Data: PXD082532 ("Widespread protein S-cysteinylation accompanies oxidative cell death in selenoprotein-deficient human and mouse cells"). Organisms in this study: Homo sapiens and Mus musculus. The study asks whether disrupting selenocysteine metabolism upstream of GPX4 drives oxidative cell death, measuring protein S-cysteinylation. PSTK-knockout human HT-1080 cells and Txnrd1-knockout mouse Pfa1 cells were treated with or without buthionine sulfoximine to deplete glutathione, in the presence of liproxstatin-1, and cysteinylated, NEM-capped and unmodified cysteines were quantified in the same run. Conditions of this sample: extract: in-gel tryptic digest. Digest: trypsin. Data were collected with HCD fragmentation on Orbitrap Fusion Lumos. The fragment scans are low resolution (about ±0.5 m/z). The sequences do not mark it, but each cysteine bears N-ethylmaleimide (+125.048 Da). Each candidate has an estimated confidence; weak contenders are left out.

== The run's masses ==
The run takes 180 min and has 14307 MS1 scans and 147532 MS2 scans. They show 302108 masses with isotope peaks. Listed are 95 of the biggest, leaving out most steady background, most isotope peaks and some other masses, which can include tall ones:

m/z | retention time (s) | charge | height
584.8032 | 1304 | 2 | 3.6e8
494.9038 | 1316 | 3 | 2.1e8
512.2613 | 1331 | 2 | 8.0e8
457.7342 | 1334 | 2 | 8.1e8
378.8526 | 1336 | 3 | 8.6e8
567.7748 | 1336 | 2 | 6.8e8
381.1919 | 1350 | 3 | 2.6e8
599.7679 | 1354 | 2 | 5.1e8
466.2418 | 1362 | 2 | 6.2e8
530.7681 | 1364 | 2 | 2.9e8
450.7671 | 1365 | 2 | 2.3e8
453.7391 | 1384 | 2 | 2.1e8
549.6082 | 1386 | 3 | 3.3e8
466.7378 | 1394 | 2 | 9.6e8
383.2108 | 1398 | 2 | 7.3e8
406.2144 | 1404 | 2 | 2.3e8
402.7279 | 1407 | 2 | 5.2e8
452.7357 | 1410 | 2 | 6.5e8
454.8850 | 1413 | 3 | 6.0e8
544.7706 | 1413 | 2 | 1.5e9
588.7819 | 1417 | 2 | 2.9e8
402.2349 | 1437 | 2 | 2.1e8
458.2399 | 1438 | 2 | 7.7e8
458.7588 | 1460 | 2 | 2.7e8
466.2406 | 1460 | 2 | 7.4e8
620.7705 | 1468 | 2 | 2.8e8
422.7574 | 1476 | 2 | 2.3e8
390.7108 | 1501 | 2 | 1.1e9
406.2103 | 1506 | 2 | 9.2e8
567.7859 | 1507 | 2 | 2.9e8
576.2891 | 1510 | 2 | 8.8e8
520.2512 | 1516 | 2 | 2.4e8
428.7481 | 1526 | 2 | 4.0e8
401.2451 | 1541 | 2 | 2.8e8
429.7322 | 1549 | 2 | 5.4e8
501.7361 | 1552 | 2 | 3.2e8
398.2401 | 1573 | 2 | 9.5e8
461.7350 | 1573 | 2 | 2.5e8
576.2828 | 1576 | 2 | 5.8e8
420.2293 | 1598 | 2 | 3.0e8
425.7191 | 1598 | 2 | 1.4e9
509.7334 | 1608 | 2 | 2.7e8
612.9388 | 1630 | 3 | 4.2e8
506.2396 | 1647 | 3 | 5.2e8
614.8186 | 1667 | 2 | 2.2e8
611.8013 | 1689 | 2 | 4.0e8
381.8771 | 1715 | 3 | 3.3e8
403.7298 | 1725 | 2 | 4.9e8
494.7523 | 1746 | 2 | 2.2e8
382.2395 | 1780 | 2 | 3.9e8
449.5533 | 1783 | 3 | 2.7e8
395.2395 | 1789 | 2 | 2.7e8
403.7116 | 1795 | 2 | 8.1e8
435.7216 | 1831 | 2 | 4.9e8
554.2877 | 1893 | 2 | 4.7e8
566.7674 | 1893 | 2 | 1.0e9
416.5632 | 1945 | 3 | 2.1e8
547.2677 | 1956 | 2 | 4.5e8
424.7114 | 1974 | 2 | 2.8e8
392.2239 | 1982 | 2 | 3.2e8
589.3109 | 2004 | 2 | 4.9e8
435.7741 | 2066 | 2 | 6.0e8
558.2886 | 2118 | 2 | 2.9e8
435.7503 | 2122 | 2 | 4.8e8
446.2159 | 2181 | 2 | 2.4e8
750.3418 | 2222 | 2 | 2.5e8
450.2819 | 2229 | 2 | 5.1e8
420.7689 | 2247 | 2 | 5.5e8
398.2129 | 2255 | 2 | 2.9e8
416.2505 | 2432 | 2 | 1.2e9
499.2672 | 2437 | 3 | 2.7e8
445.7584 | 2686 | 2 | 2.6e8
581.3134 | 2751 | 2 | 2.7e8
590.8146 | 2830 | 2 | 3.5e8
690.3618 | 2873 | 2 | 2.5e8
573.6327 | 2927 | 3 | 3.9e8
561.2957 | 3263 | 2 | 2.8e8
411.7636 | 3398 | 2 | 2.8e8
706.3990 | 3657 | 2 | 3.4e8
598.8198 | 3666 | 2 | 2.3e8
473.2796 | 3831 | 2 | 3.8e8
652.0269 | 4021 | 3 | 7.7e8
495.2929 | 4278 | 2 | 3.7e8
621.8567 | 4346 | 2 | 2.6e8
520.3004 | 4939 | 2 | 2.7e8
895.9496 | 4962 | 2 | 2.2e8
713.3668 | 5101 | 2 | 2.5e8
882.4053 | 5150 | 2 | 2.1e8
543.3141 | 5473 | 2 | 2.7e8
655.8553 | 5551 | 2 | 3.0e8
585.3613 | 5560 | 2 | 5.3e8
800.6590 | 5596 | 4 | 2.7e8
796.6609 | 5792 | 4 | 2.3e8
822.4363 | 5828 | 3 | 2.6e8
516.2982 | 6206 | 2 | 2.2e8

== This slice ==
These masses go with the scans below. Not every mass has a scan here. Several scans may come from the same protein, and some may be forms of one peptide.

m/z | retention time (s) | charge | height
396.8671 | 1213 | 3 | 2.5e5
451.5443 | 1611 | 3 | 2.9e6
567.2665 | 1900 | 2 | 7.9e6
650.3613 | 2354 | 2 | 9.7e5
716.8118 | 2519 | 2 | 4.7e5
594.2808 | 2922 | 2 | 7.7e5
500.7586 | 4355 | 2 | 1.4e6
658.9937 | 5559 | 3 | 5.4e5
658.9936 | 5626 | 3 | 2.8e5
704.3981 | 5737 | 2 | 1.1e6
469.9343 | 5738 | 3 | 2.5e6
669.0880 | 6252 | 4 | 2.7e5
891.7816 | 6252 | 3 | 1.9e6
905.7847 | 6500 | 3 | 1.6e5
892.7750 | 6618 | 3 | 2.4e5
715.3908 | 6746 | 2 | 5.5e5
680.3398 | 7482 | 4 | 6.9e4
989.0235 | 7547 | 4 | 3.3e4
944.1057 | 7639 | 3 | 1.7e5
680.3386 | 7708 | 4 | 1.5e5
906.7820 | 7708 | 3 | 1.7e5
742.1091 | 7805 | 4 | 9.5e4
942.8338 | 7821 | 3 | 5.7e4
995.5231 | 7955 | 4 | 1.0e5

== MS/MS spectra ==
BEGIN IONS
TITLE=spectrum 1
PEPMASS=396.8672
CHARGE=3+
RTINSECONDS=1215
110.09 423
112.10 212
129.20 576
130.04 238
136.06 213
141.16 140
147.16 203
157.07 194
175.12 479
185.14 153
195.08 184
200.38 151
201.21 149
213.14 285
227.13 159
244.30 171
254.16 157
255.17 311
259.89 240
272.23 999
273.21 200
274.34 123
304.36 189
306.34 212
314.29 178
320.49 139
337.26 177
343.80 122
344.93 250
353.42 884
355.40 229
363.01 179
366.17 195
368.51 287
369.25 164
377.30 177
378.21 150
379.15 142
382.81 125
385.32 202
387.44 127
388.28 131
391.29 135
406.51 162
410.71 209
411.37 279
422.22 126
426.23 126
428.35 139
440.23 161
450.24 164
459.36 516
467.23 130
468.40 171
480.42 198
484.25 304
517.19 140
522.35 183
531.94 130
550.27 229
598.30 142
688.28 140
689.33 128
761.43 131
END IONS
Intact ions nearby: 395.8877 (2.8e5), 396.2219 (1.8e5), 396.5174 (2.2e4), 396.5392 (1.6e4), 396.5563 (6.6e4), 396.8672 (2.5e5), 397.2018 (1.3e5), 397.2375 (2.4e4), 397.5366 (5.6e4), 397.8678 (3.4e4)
Fragment assignments: 175.12 = y1; 272.23 = y2; 369.25 = y3; 320.49 = y5^2+; 550.27 = b4; 353.42 = b5^2+; 410.71 = b6^2+; 129.20 = a1; 254.16 = b2-18 or y2-18; 255.17 = b2-17 or y2-17; 459.36 = y7^2+ or b7^2+; 136.06 = imm(Y)
Matches:
  RDYDRNPPR (0.99)
Protein: RNA-binding protein 26 (RBM26, Q5T8P6, Homo sapiens)

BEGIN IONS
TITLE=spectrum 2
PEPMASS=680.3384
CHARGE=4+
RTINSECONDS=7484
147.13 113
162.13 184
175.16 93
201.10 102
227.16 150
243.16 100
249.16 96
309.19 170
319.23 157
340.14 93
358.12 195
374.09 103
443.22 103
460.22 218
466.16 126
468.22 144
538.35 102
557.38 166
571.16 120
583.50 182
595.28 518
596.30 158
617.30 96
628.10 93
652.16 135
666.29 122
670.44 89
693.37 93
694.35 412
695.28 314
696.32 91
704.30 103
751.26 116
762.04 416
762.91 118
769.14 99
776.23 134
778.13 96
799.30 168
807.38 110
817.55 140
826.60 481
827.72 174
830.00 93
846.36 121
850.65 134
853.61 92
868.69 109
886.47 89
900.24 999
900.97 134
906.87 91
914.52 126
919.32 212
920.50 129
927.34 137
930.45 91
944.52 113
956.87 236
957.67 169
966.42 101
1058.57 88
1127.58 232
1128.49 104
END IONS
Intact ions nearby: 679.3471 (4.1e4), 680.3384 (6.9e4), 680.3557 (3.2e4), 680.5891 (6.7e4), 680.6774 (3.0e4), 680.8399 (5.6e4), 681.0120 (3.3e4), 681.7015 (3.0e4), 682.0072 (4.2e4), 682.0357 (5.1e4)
Fragment assignments: 147.13 = y1; 583.50 = y11^2+; 704.30 = y13^2+; 762.04 = y14^2+; 826.60 = y15^2+; 900.24 = y16^2+; 956.87 = y17^2+; 466.16 = b3; 595.28 = b4; 694.35 = b5; 807.38 = b6; 846.36 = b13^2+; 319.23 = b2-18; 162.13 = a1; 309.19 = a2; 596.30 = b4 13C
Matches:
  [+42.0106]-FFEEVLLFEDELHDHGVSSLSVK (0.85)
  something else (0.15)
Protein: TIP41-like protein (TIPRL, O75663, Homo sapiens)

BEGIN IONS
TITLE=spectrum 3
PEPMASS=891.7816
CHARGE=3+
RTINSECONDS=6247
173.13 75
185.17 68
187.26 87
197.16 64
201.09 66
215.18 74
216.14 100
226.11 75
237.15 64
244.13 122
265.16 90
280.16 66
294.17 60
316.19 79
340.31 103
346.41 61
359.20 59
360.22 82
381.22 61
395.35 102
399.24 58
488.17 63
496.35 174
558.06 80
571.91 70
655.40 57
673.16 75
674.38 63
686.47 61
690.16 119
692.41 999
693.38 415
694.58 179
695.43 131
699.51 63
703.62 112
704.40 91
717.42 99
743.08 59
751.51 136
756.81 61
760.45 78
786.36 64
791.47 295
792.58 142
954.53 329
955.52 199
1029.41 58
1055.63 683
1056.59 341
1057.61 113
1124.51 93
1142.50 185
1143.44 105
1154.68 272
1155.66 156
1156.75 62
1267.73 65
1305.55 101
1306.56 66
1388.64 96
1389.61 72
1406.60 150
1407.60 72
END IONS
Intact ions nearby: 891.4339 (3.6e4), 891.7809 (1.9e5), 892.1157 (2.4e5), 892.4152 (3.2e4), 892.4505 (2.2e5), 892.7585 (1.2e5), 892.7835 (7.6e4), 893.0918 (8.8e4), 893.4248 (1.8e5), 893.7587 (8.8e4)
Fragment assignments: 294.17 = y2; 395.35 = y3; 496.35 = y4; 692.41 = y6; 791.47 = y7; 954.53 = y8; 1055.63 = y9; 1154.68 = y10; 1267.73 = y11; 244.13 = b2; 359.20 = b3; 488.17 = b4; 690.16 = b6; 1029.41 = b9; 1142.50 = b10; 571.91 = b10^2+; 1305.55 = b11; 1406.60 = b12; 703.62 = b12^2+; 760.45 = b13^2+; 226.11 = b2-18; 673.16 = b6-17; 1124.51 = b10-18; 1388.64 = b12-18; 751.51 = b13-18^2+; 216.14 = a2; 693.38 = y6 13C; 792.58 = y7 13C; 955.52 = y8 13C; 1056.59 = y9 13C; 1143.44 = b10 13C; 1155.66 = y10 13C; 1306.56 = b11 13C; 1407.60 = b12 13C
Matches:
  NEDEDSPNKLYTLVTYVPVTTFK (0.99)
Protein: Large ribosomal subunit protein eL31 (RPL31, P62899, Homo sapiens)

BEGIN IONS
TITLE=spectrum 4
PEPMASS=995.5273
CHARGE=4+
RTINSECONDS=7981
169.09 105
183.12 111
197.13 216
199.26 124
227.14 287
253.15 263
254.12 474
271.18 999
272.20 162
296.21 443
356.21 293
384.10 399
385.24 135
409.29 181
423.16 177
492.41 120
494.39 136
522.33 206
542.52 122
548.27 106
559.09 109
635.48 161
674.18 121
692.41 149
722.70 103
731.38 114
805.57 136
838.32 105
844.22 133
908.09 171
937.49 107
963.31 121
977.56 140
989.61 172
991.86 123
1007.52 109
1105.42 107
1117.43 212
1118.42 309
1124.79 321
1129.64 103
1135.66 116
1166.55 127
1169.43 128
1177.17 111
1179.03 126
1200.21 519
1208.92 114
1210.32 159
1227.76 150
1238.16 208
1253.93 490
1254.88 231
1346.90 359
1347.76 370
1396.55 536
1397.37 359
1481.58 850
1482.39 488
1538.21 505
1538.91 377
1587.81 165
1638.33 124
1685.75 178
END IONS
Fragment assignments: 1129.64 = y10; 908.09 = y15^2+; 1117.43 = y19^2+; 1166.55 = y20^2+; 1210.32 = y21^2+; 1253.93 = y22^2+; 1346.90 = y23^2+; 1396.55 = y24^2+; 1481.58 = y26^2+; 1538.21 = y27^2+; 1587.81 = y28^2+; 271.18 = b2; 384.10 = b3; 253.15 = b2-18; 254.12 = b2-17; 356.21 = a3; 1685.75 = y30^2+ or y14; 385.24 = b3 13C
Matches:
  [+42.0106]-NNIPEPVVIGIVWSSVMSTVEWNKKEELVAEQAIK (0.40)
  something else (0.60)
Protein: eIF5-mimic protein 2 (BZW1, Q7L1Q6, Homo sapiens), if the peptide is right

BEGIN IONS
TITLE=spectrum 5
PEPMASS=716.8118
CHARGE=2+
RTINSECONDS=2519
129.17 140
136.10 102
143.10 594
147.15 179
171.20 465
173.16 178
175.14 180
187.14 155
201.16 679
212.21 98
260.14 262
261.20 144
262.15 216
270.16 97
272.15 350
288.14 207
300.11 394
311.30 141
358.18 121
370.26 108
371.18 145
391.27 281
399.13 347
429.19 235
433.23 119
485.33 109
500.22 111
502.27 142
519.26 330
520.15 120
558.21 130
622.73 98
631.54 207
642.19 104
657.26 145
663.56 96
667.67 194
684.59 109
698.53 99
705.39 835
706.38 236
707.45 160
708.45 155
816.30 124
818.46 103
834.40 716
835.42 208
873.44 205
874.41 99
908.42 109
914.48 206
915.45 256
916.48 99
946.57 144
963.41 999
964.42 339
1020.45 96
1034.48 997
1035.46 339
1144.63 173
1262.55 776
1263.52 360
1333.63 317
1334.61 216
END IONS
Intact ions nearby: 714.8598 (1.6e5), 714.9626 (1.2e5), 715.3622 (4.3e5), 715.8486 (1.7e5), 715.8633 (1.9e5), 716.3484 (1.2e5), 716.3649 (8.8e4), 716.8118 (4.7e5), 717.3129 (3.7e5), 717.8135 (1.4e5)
Fragment assignments: 175.14 = y1; 262.15 = y2; 391.27 = y3; 519.26 = y4; 705.39 = y5; 834.40 = y6; 963.41 = y7; 1034.48 = y8; 1262.55 = y9; 1333.63 = y10; 171.20 = b2; 399.13 = b3; 914.48 = b7; 502.27 = y4-17; 143.10 = a2; 371.18 = a3; 520.15 = y4 13C; 706.38 = y5 13C; 835.42 = y6 13C; 964.42 = y7 13C; 1035.46 = y8 13C; 1263.52 = y9 13C; 1334.61 = y10 13C
Matches:
  VACAEEWQESR (0.99)
Protein: TIP41-like protein (TIPRL, O75663, Homo sapiens)

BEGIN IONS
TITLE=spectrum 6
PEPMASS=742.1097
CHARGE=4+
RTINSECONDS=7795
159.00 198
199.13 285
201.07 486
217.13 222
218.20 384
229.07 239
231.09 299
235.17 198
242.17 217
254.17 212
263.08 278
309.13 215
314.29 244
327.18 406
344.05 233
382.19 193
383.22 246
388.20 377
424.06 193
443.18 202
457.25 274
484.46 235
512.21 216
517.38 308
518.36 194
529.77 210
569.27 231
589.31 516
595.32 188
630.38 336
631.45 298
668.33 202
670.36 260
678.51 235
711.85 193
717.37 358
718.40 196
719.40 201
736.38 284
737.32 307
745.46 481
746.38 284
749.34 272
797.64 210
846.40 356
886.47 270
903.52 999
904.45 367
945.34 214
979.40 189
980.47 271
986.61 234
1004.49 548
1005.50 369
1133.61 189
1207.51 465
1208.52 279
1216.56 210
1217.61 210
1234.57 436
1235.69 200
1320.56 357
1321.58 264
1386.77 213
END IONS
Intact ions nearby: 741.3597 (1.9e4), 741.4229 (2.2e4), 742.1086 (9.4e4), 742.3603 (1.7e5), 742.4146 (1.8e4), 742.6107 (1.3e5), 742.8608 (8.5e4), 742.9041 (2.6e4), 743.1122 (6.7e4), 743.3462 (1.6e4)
Fragment assignments: 218.20 = y2; 388.20 = y4; 517.38 = y5; 630.38 = y6; 745.46 = y7; 846.40 = y8; 903.52 = y9; 1004.49 = y10; 1133.61 = y11; 1234.57 = y12; 263.08 = b2; 589.31 = b5; 736.38 = b6; 979.40 = b8; 1207.51 = b9; 1320.56 = b10; 717.37 = b11^2+; 886.47 = y9-17; 986.61 = y10-18; 1217.61 = y12-17; 1386.77 = y14-18; 443.18 = b4-18; 719.40 = b6-17; 235.17 = a2; 746.38 = y7 13C; 904.45 = y9 13C; 1005.50 = y10 13C; 1208.52 = b9 13C; 1235.69 = y12 13C; 1321.58 = b10 13C
Matches:
  FDPTQFQDCIIQGLTETGTDLEAVAK (0.99)
Protein: eIF5-mimic protein 2 (BZW1, Q7L1Q6, Homo sapiens)

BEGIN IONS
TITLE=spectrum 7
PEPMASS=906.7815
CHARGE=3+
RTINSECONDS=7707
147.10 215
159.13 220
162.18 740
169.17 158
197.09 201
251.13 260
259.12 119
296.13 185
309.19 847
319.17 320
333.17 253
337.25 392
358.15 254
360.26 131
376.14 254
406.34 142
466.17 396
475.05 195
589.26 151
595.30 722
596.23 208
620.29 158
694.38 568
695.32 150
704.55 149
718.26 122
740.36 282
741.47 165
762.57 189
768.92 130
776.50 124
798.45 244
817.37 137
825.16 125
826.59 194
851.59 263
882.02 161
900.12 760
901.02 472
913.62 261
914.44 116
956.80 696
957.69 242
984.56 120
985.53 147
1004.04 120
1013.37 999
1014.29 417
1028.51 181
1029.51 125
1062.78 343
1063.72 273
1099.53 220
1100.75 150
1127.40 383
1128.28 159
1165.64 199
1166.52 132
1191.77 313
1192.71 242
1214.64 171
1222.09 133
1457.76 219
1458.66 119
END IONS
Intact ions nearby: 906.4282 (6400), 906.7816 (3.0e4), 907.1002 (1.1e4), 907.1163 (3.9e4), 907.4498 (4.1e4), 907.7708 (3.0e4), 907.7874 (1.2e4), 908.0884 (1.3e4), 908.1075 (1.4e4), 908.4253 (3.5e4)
The same neutral mass as scan 2, in a different charge state, but 4 min later. The peaks in common include that scan's b3, b4, b5, y1, y13^2+, y15^2+, y16^2+ and y17^2+.
Fragment assignments: 147.10 = y1; 333.17 = y3; 620.29 = y6; 360.26 = y7^2+; 776.50 = y8; 913.62 = y9; 1028.51 = y10; 1165.64 = y11; 704.55 = y13^2+; 826.59 = y15^2+; 900.12 = y16^2+; 956.80 = y17^2+; 1013.37 = y18^2+; 1062.78 = y19^2+; 1127.40 = y20^2+; 1191.77 = y21^2+; 337.25 = b2; 169.17 = b2^2+; 466.17 = b3; 595.30 = b4; 694.38 = b5; 825.16 = b21^3+; 1004.04 = y18-18^2+; 319.17 = b2-18; 162.18 = a1; 309.19 = a2; 596.23 = b4 13C; 695.32 = b5 13C; 914.44 = y9 13C; 1029.51 = y10 13C; 1166.52 = y11 13C
Matches:
  [+42.0106]-FFEEVLLFEDELHDHGVSSLSVK (0.85)
  something else (0.15)
Protein: TIP41-like protein (TIPRL, O75663, Homo sapiens)

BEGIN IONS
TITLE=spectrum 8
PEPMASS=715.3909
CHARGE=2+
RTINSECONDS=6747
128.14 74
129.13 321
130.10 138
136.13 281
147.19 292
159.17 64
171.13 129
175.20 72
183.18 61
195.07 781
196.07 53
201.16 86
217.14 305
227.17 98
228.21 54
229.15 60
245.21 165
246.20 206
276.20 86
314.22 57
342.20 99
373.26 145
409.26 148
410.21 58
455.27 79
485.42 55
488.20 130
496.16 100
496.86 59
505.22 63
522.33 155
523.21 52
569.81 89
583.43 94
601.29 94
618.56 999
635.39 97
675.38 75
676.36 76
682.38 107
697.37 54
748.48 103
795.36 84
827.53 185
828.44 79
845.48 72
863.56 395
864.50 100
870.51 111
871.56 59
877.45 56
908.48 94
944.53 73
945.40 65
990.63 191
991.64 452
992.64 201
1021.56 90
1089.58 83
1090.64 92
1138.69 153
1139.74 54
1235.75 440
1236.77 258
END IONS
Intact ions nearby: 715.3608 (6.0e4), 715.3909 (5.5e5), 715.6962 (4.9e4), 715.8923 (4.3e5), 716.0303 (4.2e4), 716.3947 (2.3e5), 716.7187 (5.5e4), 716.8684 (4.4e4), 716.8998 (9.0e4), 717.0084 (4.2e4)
Fragment assignments: 147.19 = y1; 246.20 = y2; 409.26 = y3; 522.33 = y4; 635.39 = y5; 748.48 = y6; 863.56 = y7; 991.64 = y8; 1138.69 = y9; 569.81 = y9^2+; 1235.75 = y10; 618.56 = y10^2+; 195.07 = b2; 682.38 = b6; 795.36 = b7; 908.48 = b8; 1021.56 = b9; 129.13 = y1-18; 229.15 = y2-17; 845.48 = y7-18; 136.13 = imm(Y); 410.21 = y3 13C; 523.21 = y4 13C; 864.50 = y7 13C; 992.64 = y8 13C; 1139.74 = y9 13C; 1236.77 = y10 13C
Matches:
  GDPFKDIILYVK, carrying a sodium ion in place of a proton (+21.982 Da) at an undetermined site (0.90)
Protein: eIF5-mimic protein 2 (BZW1, Q7L1Q6, Homo sapiens)

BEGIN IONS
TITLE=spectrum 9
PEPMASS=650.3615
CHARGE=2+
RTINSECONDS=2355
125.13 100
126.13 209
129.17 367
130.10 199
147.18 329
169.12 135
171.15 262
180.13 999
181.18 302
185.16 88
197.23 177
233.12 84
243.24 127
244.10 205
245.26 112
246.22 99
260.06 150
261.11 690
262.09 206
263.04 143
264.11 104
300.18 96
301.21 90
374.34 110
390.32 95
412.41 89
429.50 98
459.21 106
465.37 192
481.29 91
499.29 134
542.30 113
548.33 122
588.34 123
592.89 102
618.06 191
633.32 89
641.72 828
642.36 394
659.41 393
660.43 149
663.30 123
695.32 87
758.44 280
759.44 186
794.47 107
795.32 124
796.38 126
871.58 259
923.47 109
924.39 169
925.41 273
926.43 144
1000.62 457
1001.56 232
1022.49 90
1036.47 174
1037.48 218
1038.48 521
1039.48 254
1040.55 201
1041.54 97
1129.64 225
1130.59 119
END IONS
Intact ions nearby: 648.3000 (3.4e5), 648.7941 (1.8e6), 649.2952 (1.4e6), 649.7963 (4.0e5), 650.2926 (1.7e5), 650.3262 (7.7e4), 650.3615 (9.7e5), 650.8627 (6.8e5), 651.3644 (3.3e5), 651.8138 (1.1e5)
Fragment assignments: 147.18 = y1; 459.21 = y4; 588.34 = y5; 659.41 = y6; 758.44 = y7; 871.58 = y8; 1000.62 = y9; 1129.64 = y10; 171.15 = b1; 300.18 = b2; 542.30 = b4; 129.17 = y1-18; 243.24 = y2-17; 695.32 = b6-17; 1022.49 = b9-18; 641.72 = precursor-18^2+; 660.43 = y6 13C; 1001.56 = y9 13C; 1130.59 = y10 13C
Matches:
  [+42.0106]-KEELVAEQAIK (0.60)
  [+42.0106]-KEELVAEQALK (0.25)
These differ only by I and L, which have the same mass.
Protein: eIF5-mimic protein 2 (BZW1, Q7L1Q6, Homo sapiens) (or a close relative)

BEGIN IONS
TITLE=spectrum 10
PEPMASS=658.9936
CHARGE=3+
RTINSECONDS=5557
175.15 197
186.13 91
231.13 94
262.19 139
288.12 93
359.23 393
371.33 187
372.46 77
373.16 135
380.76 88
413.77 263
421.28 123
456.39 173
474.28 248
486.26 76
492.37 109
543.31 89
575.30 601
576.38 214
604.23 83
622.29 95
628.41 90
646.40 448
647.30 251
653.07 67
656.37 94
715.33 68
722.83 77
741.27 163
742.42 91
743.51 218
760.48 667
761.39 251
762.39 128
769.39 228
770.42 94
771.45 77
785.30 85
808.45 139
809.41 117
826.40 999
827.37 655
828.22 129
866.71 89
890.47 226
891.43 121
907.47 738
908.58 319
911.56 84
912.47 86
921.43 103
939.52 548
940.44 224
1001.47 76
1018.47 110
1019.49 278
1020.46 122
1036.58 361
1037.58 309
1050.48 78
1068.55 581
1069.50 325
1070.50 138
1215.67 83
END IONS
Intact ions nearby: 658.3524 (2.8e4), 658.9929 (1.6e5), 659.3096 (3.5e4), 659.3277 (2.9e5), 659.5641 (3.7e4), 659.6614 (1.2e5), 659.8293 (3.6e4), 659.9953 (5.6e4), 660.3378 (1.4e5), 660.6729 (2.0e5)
Fragment assignments: 175.15 = y1; 359.23 = y3; 474.28 = y4; 575.30 = y5; 646.40 = y6; 760.48 = y7; 380.76 = y7^2+; 907.47 = y8; 1036.58 = y9; 421.28 = b3; 622.29 = b6; 769.39 = b7; 826.40 = b8; 413.77 = b8^2+; 939.52 = b9; 1068.55 = b10; 1215.67 = b11; 628.41 = y6-18; 890.47 = y8-17; 1018.47 = y9-18; 1019.49 = y9-17; 808.45 = b8-18; 1050.48 = b10-18; 656.37 = b12-18^2+; 288.12 = y2 or y5^2+; 604.23 = b6-18 or y11^2+; 653.07 = precursor-18^3+; 576.38 = y5 13C; 647.30 = y6 13C; 761.39 = y7 13C; 770.42 = b7 13C; 827.37 = b8 13C; 891.43 = y8-17 13C; 908.58 = y8 13C; 940.44 = b9 13C; 1020.46 = y9-17 13C; 1069.50 = b10 13C
Matches:
  [+42.0106]-IQHGSGFGIEFNATDALR (0.55)
  something else (0.45)
Protein: TIP41-like protein (TIPRL, O75663, Homo sapiens), if the peptide is right

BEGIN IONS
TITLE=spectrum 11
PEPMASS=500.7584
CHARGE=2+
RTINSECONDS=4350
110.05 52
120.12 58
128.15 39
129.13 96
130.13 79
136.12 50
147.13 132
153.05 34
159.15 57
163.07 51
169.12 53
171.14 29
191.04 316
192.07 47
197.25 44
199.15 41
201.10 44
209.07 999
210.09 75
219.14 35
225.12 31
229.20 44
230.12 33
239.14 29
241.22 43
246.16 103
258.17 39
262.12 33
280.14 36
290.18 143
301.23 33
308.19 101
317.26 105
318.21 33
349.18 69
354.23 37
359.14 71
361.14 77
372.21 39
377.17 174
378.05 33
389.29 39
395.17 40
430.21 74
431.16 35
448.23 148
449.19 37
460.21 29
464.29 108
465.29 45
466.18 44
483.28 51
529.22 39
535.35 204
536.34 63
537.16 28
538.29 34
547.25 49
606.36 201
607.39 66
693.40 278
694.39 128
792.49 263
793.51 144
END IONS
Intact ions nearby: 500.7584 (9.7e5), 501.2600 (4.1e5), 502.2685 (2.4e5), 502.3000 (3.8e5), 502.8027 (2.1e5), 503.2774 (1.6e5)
Fragment assignments: 147.13 = y1; 246.16 = y2; 317.26 = y3; 464.29 = y4; 535.35 = y5; 606.36 = y6; 693.40 = y7; 792.49 = y8; 209.07 = b2; 308.19 = b3; 395.17 = b4; 129.13 = y1-18; 229.20 = y2-17; 191.04 = b2-18; 290.18 = b3-18; 377.17 = b4-18; 448.23 = b5-18; 280.14 = a3; 120.12 = imm(F); 378.05 = b4-18 13C; 449.19 = b5-18 13C; 465.29 = y4 13C; 536.34 = y5 13C; 607.39 = y6 13C; 694.39 = y7 13C; 793.51 = y8 13C
Matches:
  EGVSAAFAVK plus a sodium ion in place of a proton (+21.982 Da), site not determined (0.90)
Protein: eIF5-mimic protein 2 (BZW1, Q7L1Q6, Homo sapiens)

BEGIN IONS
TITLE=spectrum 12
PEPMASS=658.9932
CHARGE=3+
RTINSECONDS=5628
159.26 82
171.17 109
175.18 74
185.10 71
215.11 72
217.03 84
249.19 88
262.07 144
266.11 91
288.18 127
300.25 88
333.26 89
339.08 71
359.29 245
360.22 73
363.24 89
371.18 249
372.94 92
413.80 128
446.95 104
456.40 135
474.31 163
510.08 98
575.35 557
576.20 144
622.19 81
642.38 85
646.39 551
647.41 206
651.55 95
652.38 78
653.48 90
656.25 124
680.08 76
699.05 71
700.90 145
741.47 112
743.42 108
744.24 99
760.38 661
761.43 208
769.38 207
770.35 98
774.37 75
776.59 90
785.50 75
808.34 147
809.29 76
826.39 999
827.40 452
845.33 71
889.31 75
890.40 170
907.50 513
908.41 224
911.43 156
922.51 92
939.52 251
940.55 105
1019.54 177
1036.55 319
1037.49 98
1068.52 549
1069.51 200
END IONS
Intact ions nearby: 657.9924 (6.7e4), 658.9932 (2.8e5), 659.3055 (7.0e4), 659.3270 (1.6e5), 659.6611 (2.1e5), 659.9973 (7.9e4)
Fragment assignments: none made
Matches: not identified

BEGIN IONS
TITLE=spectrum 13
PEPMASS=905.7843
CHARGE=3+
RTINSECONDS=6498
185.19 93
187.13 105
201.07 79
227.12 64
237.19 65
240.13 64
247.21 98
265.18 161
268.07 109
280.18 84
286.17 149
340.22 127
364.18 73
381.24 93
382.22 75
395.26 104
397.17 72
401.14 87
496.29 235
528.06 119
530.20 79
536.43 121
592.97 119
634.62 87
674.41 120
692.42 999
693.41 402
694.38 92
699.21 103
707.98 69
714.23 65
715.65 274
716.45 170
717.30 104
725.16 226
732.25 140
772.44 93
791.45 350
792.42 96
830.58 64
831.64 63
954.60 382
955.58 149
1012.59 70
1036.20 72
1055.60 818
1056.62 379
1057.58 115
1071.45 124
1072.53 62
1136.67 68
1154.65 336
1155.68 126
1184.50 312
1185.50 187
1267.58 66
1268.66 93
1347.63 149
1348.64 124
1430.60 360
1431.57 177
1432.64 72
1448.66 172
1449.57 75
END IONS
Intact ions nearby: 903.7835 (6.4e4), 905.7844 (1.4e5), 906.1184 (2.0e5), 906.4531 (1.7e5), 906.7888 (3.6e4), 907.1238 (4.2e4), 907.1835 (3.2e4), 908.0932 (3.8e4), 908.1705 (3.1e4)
Fragment assignments: 395.26 = y3; 496.29 = y4; 692.42 = y6; 791.45 = y7; 954.60 = y8; 1055.60 = y9; 1154.65 = y10; 634.62 = y11^2+; 1036.20 = y18^2+; 286.17 = b2; 401.14 = b3; 201.07 = b3^2+; 530.20 = b4; 732.25 = b6; 1071.45 = b9; 536.43 = b9^2+; 1184.50 = b10; 592.97 = b10^2+; 1347.63 = b11; 1448.66 = b12; 725.16 = b12^2+; 1012.59 = b17^2+; 1136.67 = y10-18; 268.07 = b2-18; 714.23 = b6-18; 1430.60 = b12-18; 674.41 = b11^2+ or y6-18; 772.44 = b13-18^2+ or y20^3+; 693.41 = y6 13C; 792.42 = y7 13C; 955.58 = y8 13C; 1056.62 = y9 13C; 1072.53 = b9 13C; 1155.68 = y10 13C; 1185.50 = b10 13C; 1348.64 = b11 13C; 1431.57 = b12-18 13C; 1449.57 = b12 13C
Matches:
  [+42.0106]-NEDEDSPNKLYTLVTYVPVTTFK (0.40)
  something else (0.60)
Protein: Large ribosomal subunit protein eL31 (RPL31, P62899, Homo sapiens), if the peptide is right

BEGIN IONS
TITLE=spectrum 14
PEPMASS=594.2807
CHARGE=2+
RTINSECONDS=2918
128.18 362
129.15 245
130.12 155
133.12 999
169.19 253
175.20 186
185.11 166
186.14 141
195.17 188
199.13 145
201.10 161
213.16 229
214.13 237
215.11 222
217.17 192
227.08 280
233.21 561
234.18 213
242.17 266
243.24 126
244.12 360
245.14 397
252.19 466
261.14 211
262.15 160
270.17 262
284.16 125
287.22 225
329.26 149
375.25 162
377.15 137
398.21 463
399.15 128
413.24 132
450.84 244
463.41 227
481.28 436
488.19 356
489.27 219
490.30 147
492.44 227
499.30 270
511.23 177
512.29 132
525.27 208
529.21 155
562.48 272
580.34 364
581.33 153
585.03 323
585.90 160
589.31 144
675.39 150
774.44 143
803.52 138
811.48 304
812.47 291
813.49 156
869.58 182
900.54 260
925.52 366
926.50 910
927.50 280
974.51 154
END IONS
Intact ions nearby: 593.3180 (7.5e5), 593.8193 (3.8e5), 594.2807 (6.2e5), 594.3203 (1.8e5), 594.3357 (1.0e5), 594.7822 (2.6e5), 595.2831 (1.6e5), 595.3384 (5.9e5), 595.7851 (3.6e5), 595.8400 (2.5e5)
Fragment assignments: 133.12 = y1; 262.15 = y2; 377.15 = y3; 270.17 = b2; 398.21 = b3; 499.30 = b4; 811.48 = b7; 926.50 = b8; 244.12 = y2-18; 245.14 = y2-17; 252.19 = b2-18; 481.28 = b4-18; 580.34 = b5-18; 242.17 = a2; 585.03 = precursor-18^2+; 399.15 = b3 13C; 927.50 = b8 13C
Matches:
  [+42.0106]-NLQTVNVDEN (0.85)
  something else (0.15)
Protein: Large ribosomal subunit protein eL31 (RPL31, P62899, Homo sapiens)

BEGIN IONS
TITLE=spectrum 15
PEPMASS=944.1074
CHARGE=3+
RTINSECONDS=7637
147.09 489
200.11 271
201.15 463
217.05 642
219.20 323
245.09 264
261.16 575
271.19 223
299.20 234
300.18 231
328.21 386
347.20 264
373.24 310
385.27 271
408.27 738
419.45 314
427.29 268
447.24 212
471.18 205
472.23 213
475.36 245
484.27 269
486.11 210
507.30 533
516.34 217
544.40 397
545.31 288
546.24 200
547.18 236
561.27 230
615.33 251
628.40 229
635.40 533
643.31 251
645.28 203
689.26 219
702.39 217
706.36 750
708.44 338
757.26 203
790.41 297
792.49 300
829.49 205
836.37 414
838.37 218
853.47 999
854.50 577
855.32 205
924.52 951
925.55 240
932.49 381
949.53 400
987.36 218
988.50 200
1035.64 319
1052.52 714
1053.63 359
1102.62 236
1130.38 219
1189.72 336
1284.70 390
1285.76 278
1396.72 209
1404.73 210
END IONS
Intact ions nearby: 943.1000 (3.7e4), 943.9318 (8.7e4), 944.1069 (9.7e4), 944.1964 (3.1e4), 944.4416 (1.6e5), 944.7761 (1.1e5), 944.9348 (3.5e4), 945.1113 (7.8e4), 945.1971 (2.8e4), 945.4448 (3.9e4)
Fragment assignments: 147.09 = y1; 261.16 = y2; 408.27 = y3; 507.30 = y4; 635.40 = y5; 706.36 = y6; 853.47 = y7; 427.29 = y7^2+; 924.52 = y8; 1052.52 = y9; 1284.70 = y11; 217.05 = b2; 643.31 = b5; 790.41 = b6; 932.49 = b8; 1396.72 = y12-17; 615.33 = a5; 854.50 = y7 13C; 925.55 = y8 13C; 1053.63 = y9 13C
Matches:
  TDVCVFAAQEDLETMQAFAQVFNK (0.99)
Protein: eIF5-mimic protein 2 (BZW1, Q7L1Q6, Homo sapiens)

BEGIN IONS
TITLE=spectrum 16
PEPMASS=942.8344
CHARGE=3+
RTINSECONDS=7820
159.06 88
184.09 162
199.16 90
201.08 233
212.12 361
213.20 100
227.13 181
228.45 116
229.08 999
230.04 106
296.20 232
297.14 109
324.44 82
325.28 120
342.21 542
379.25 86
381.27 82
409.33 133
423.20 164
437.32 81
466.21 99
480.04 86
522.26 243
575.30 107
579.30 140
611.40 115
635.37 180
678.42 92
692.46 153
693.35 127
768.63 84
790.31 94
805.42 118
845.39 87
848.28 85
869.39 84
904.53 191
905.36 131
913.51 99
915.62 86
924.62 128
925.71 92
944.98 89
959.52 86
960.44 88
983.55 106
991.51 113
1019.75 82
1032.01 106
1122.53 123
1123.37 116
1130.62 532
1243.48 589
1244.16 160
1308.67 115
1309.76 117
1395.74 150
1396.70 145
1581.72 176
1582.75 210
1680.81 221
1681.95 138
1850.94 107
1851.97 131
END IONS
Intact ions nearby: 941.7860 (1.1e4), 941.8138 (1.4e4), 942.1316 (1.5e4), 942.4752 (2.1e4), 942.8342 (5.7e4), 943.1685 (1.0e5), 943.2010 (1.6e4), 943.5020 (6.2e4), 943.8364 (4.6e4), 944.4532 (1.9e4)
Fragment assignments: 575.30 = y4; 904.53 = y7; 991.51 = y8; 1122.53 = y9; 611.40 = y10^2+; 1308.67 = y11; 1395.74 = y12; 466.21 = y12^3+; 1581.72 = y13; 1680.81 = y14; 1850.94 = y16; 1032.01 = y18^2+; 1243.48 = y22^2+; 229.08 = b2; 342.21 = b3; 212.12 = b2-17; 845.39 = b8-18; 959.52 = b9-17; 201.08 = a2; 159.06 = imm(W); 905.36 = y7 13C; 1309.76 = y11 13C; 1396.70 = y12 13C; 1582.75 = y13 13C; 1681.95 = y14 13C; 1851.97 = y16 13C
Matches:
  NNIPEPVVIGIVWSSVMSTVEWNKK (0.99)
Protein: eIF5-mimic protein 2 (BZW1, Q7L1Q6, Homo sapiens)

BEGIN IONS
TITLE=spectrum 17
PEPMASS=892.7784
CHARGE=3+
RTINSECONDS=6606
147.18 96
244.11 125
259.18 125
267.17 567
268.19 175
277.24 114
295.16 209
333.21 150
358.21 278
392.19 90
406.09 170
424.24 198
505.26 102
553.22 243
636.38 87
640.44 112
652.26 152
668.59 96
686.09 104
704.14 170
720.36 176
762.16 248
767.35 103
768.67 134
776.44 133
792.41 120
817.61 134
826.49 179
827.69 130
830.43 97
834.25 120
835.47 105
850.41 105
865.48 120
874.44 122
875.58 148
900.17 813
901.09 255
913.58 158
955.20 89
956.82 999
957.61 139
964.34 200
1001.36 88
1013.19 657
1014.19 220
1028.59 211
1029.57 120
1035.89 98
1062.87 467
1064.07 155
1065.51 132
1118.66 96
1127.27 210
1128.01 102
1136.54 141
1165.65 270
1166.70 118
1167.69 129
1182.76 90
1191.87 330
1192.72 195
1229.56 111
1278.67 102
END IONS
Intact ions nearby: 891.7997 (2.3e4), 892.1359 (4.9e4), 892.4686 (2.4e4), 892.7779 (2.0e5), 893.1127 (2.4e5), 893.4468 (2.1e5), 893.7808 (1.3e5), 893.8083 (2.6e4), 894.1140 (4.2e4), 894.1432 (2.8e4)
Compared with scan 7, the neutral mass is about 42.01 Da lighter. Recurring here: that scan's y11, y15^2+, y16^2+, y17^2+, y18^2+, y19^2+, y20^2+ and y21^2+. Moved by the same mass: that scan's b2 to 295.16, b3 to 424.24, b4 to 553.22, b5 to 652.26.
Fragment assignments: 147.18 = y1; 333.21 = y3; 776.44 = y8; 913.58 = y9; 1028.59 = y10; 1165.65 = y11; 1278.67 = y12; 762.16 = y14^2+; 826.49 = y15^2+; 900.17 = y16^2+; 956.82 = y17^2+; 1013.19 = y18^2+; 1062.87 = y19^2+; 1127.27 = y20^2+; 1191.87 = y21^2+; 295.16 = b2; 424.24 = b3; 553.22 = b4; 652.26 = b5; 817.61 = y15-18^2+; 1182.76 = y21-18^2+; 267.17 = a2; 277.24 = b2-18 or b4^2+; 1029.57 = y10 13C; 1166.70 = y11 13C
Matches:
  FFEEVLLFEDELHDHGVSSLSVK (0.99)
Protein: TIP41-like protein (TIPRL, O75663, Homo sapiens)

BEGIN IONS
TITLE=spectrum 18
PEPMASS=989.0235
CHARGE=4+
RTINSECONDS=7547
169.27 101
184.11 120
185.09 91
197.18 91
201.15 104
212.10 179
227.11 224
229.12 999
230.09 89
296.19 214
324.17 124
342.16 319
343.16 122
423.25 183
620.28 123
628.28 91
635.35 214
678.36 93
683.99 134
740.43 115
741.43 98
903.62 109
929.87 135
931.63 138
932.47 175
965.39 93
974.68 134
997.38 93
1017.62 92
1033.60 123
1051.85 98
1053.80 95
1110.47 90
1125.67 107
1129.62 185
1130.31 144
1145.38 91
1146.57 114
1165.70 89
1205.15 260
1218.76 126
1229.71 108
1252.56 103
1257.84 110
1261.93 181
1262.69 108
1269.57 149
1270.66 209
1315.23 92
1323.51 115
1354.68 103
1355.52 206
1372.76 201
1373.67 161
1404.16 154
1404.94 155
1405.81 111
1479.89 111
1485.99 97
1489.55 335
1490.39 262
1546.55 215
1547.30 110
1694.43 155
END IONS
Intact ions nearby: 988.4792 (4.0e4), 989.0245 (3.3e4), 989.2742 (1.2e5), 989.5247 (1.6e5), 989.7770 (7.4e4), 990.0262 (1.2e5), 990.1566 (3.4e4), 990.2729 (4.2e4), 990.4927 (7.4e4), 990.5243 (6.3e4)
Fragment assignments: 1129.62 = y10; 1257.84 = y11; 1051.85 = y18^2+; 1261.93 = y22^2+; 1354.68 = y23^2+; 903.62 = y23^3+; 1489.55 = y26^2+; 229.12 = b2; 342.16 = b3; 1033.60 = b10; 1146.57 = b11; 740.43 = y7-18; 212.10 = b2-17; 324.17 = b3-18; 201.15 = a2; 1165.70 = y20-18^2+ or b31^3+
Matches:
  NNIPEPVVIGIVWSSVM[+15.9949]STVEWNKKEELVAEQAIK (0.90)
Protein: eIF5-mimic protein 2 (BZW1, Q7L1Q6, Homo sapiens)

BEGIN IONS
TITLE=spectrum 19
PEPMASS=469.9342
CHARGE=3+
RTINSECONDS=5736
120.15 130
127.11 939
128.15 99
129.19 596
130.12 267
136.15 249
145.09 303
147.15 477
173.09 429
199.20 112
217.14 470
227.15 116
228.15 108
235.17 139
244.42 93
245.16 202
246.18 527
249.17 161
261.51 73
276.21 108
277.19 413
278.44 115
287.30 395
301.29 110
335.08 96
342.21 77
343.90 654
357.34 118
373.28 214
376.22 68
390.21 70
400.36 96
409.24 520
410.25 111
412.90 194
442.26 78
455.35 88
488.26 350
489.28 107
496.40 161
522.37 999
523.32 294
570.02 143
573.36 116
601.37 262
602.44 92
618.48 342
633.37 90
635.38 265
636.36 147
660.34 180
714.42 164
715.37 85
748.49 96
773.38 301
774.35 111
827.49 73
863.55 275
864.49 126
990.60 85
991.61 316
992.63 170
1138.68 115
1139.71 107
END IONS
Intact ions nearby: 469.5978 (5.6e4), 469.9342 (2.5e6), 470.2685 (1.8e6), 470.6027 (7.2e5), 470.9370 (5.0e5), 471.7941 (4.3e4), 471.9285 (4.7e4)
Relative to scan 8, the neutral mass is about 21.99 Da lighter. Shared peaks include scan 8's y4, y5, y6, y7, y8, y9, y9^2+ and y10^2+. Moved by the same mass: scan 8's b2 to 173.09, b6 to 660.34, b7 to 773.38.
Fragment assignments: 147.15 = y1; 246.18 = y2; 409.24 = y3; 522.37 = y4; 261.51 = y4^2+; 635.38 = y5; 748.49 = y6; 863.55 = y7; 991.61 = y8; 496.40 = y8^2+; 1138.68 = y9; 570.02 = y9^2+; 618.48 = y10^2+; 412.90 = y10^3+; 173.09 = b2; 660.34 = b6; 773.38 = b7; 129.19 = y1-18; 145.09 = a2; 120.15 = imm(F); 136.15 = imm(Y); 410.25 = y3 13C; 523.32 = y4 13C; 636.36 = y5 13C; 774.35 = b7 13C; 864.49 = y7 13C; 992.63 = y8 13C
Matches:
  GDPFKDIILYVK (0.99)
Protein: eIF5-mimic protein 2 (BZW1, Q7L1Q6, Homo sapiens)

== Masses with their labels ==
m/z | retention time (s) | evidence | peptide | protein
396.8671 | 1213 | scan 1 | RDYDRNPPR | RBM26
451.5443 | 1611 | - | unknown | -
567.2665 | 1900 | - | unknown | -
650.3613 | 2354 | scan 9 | [+42.0106]-KEELVAEQAIK (I or L uncertain) | BZW1 (or a close relative)
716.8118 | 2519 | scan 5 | VACAEEWQESR | TIPRL
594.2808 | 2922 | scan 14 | [+42.0106]-NLQTVNVDEN | RPL31
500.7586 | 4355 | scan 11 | EGVSAAFAVK + a sodium ion in place of a proton (+21.982 Da) (site open) | BZW1
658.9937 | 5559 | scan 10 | [+42.0106]-IQHGSGFGIEFNATDALR (uncertain) | TIPRL, if the peptide is right
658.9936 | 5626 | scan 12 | unknown | -
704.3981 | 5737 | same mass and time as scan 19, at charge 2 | GDPFKDIILYVK | BZW1
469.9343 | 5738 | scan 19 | GDPFKDIILYVK | BZW1
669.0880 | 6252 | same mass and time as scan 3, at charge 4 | NEDEDSPNKLYTLVTYVPVTTFK | RPL31
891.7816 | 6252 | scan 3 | NEDEDSPNKLYTLVTYVPVTTFK | RPL31
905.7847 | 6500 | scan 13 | [+42.0106]-NEDEDSPNKLYTLVTYVPVTTFK (only a guess) | RPL31, if the peptide is right
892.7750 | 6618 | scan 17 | FFEEVLLFEDELHDHGVSSLSVK | TIPRL
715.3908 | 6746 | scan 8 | GDPFKDIILYVK with a sodium ion in place of a proton (+21.982 Da) (unlocalised) | BZW1
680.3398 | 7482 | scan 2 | [+42.0106]-FFEEVLLFEDELHDHGVSSLSVK | TIPRL
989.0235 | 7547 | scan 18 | NNIPEPVVIGIVWSSVM[+15.9949]STVEWNKKEELVAEQAIK | BZW1
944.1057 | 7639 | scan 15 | TDVCVFAAQEDLETMQAFAQVFNK | BZW1
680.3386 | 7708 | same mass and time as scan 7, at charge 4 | [+42.0106]-FFEEVLLFEDELHDHGVSSLSVK | TIPRL
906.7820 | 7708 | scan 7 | [+42.0106]-FFEEVLLFEDELHDHGVSSLSVK | TIPRL
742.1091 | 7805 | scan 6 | FDPTQFQDCIIQGLTETGTDLEAVAK | BZW1
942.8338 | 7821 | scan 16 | NNIPEPVVIGIVWSSVMSTVEWNKK | BZW1
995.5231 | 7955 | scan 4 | [+42.0106]-NNIPEPVVIGIVWSSVMSTVEWNKKEELVAEQAIK (only a guess) | BZW1, if the peptide is right

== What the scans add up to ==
- Scans 2, 5, 7 and 17: 2 peptides of TIP41-like protein (TIPRL, O75663, Homo sapiens). These scans cover residues 85-95 and 149-171 of its 272 residues. Scan 10 may belong here too.
- Scans 3 and 14: 2 peptides of Large ribosomal subunit protein eL31 (RPL31, P62899, Homo sapiens). These scans cover residues 93-125 of its 125 residues. Scan 13 may belong here too.
- Scans 6, 8, 9, 11, 15, 16, 18 and 19: 7 peptides of eIF5-mimic protein 2 (BZW1, Q7L1Q6, Homo sapiens). These scans cover residues 27-52, 93-116, 179-188, 268-279 and 285-319 of its 419 residues. 1 of the peptides could also come from a close relative. Scan 4 may belong here too.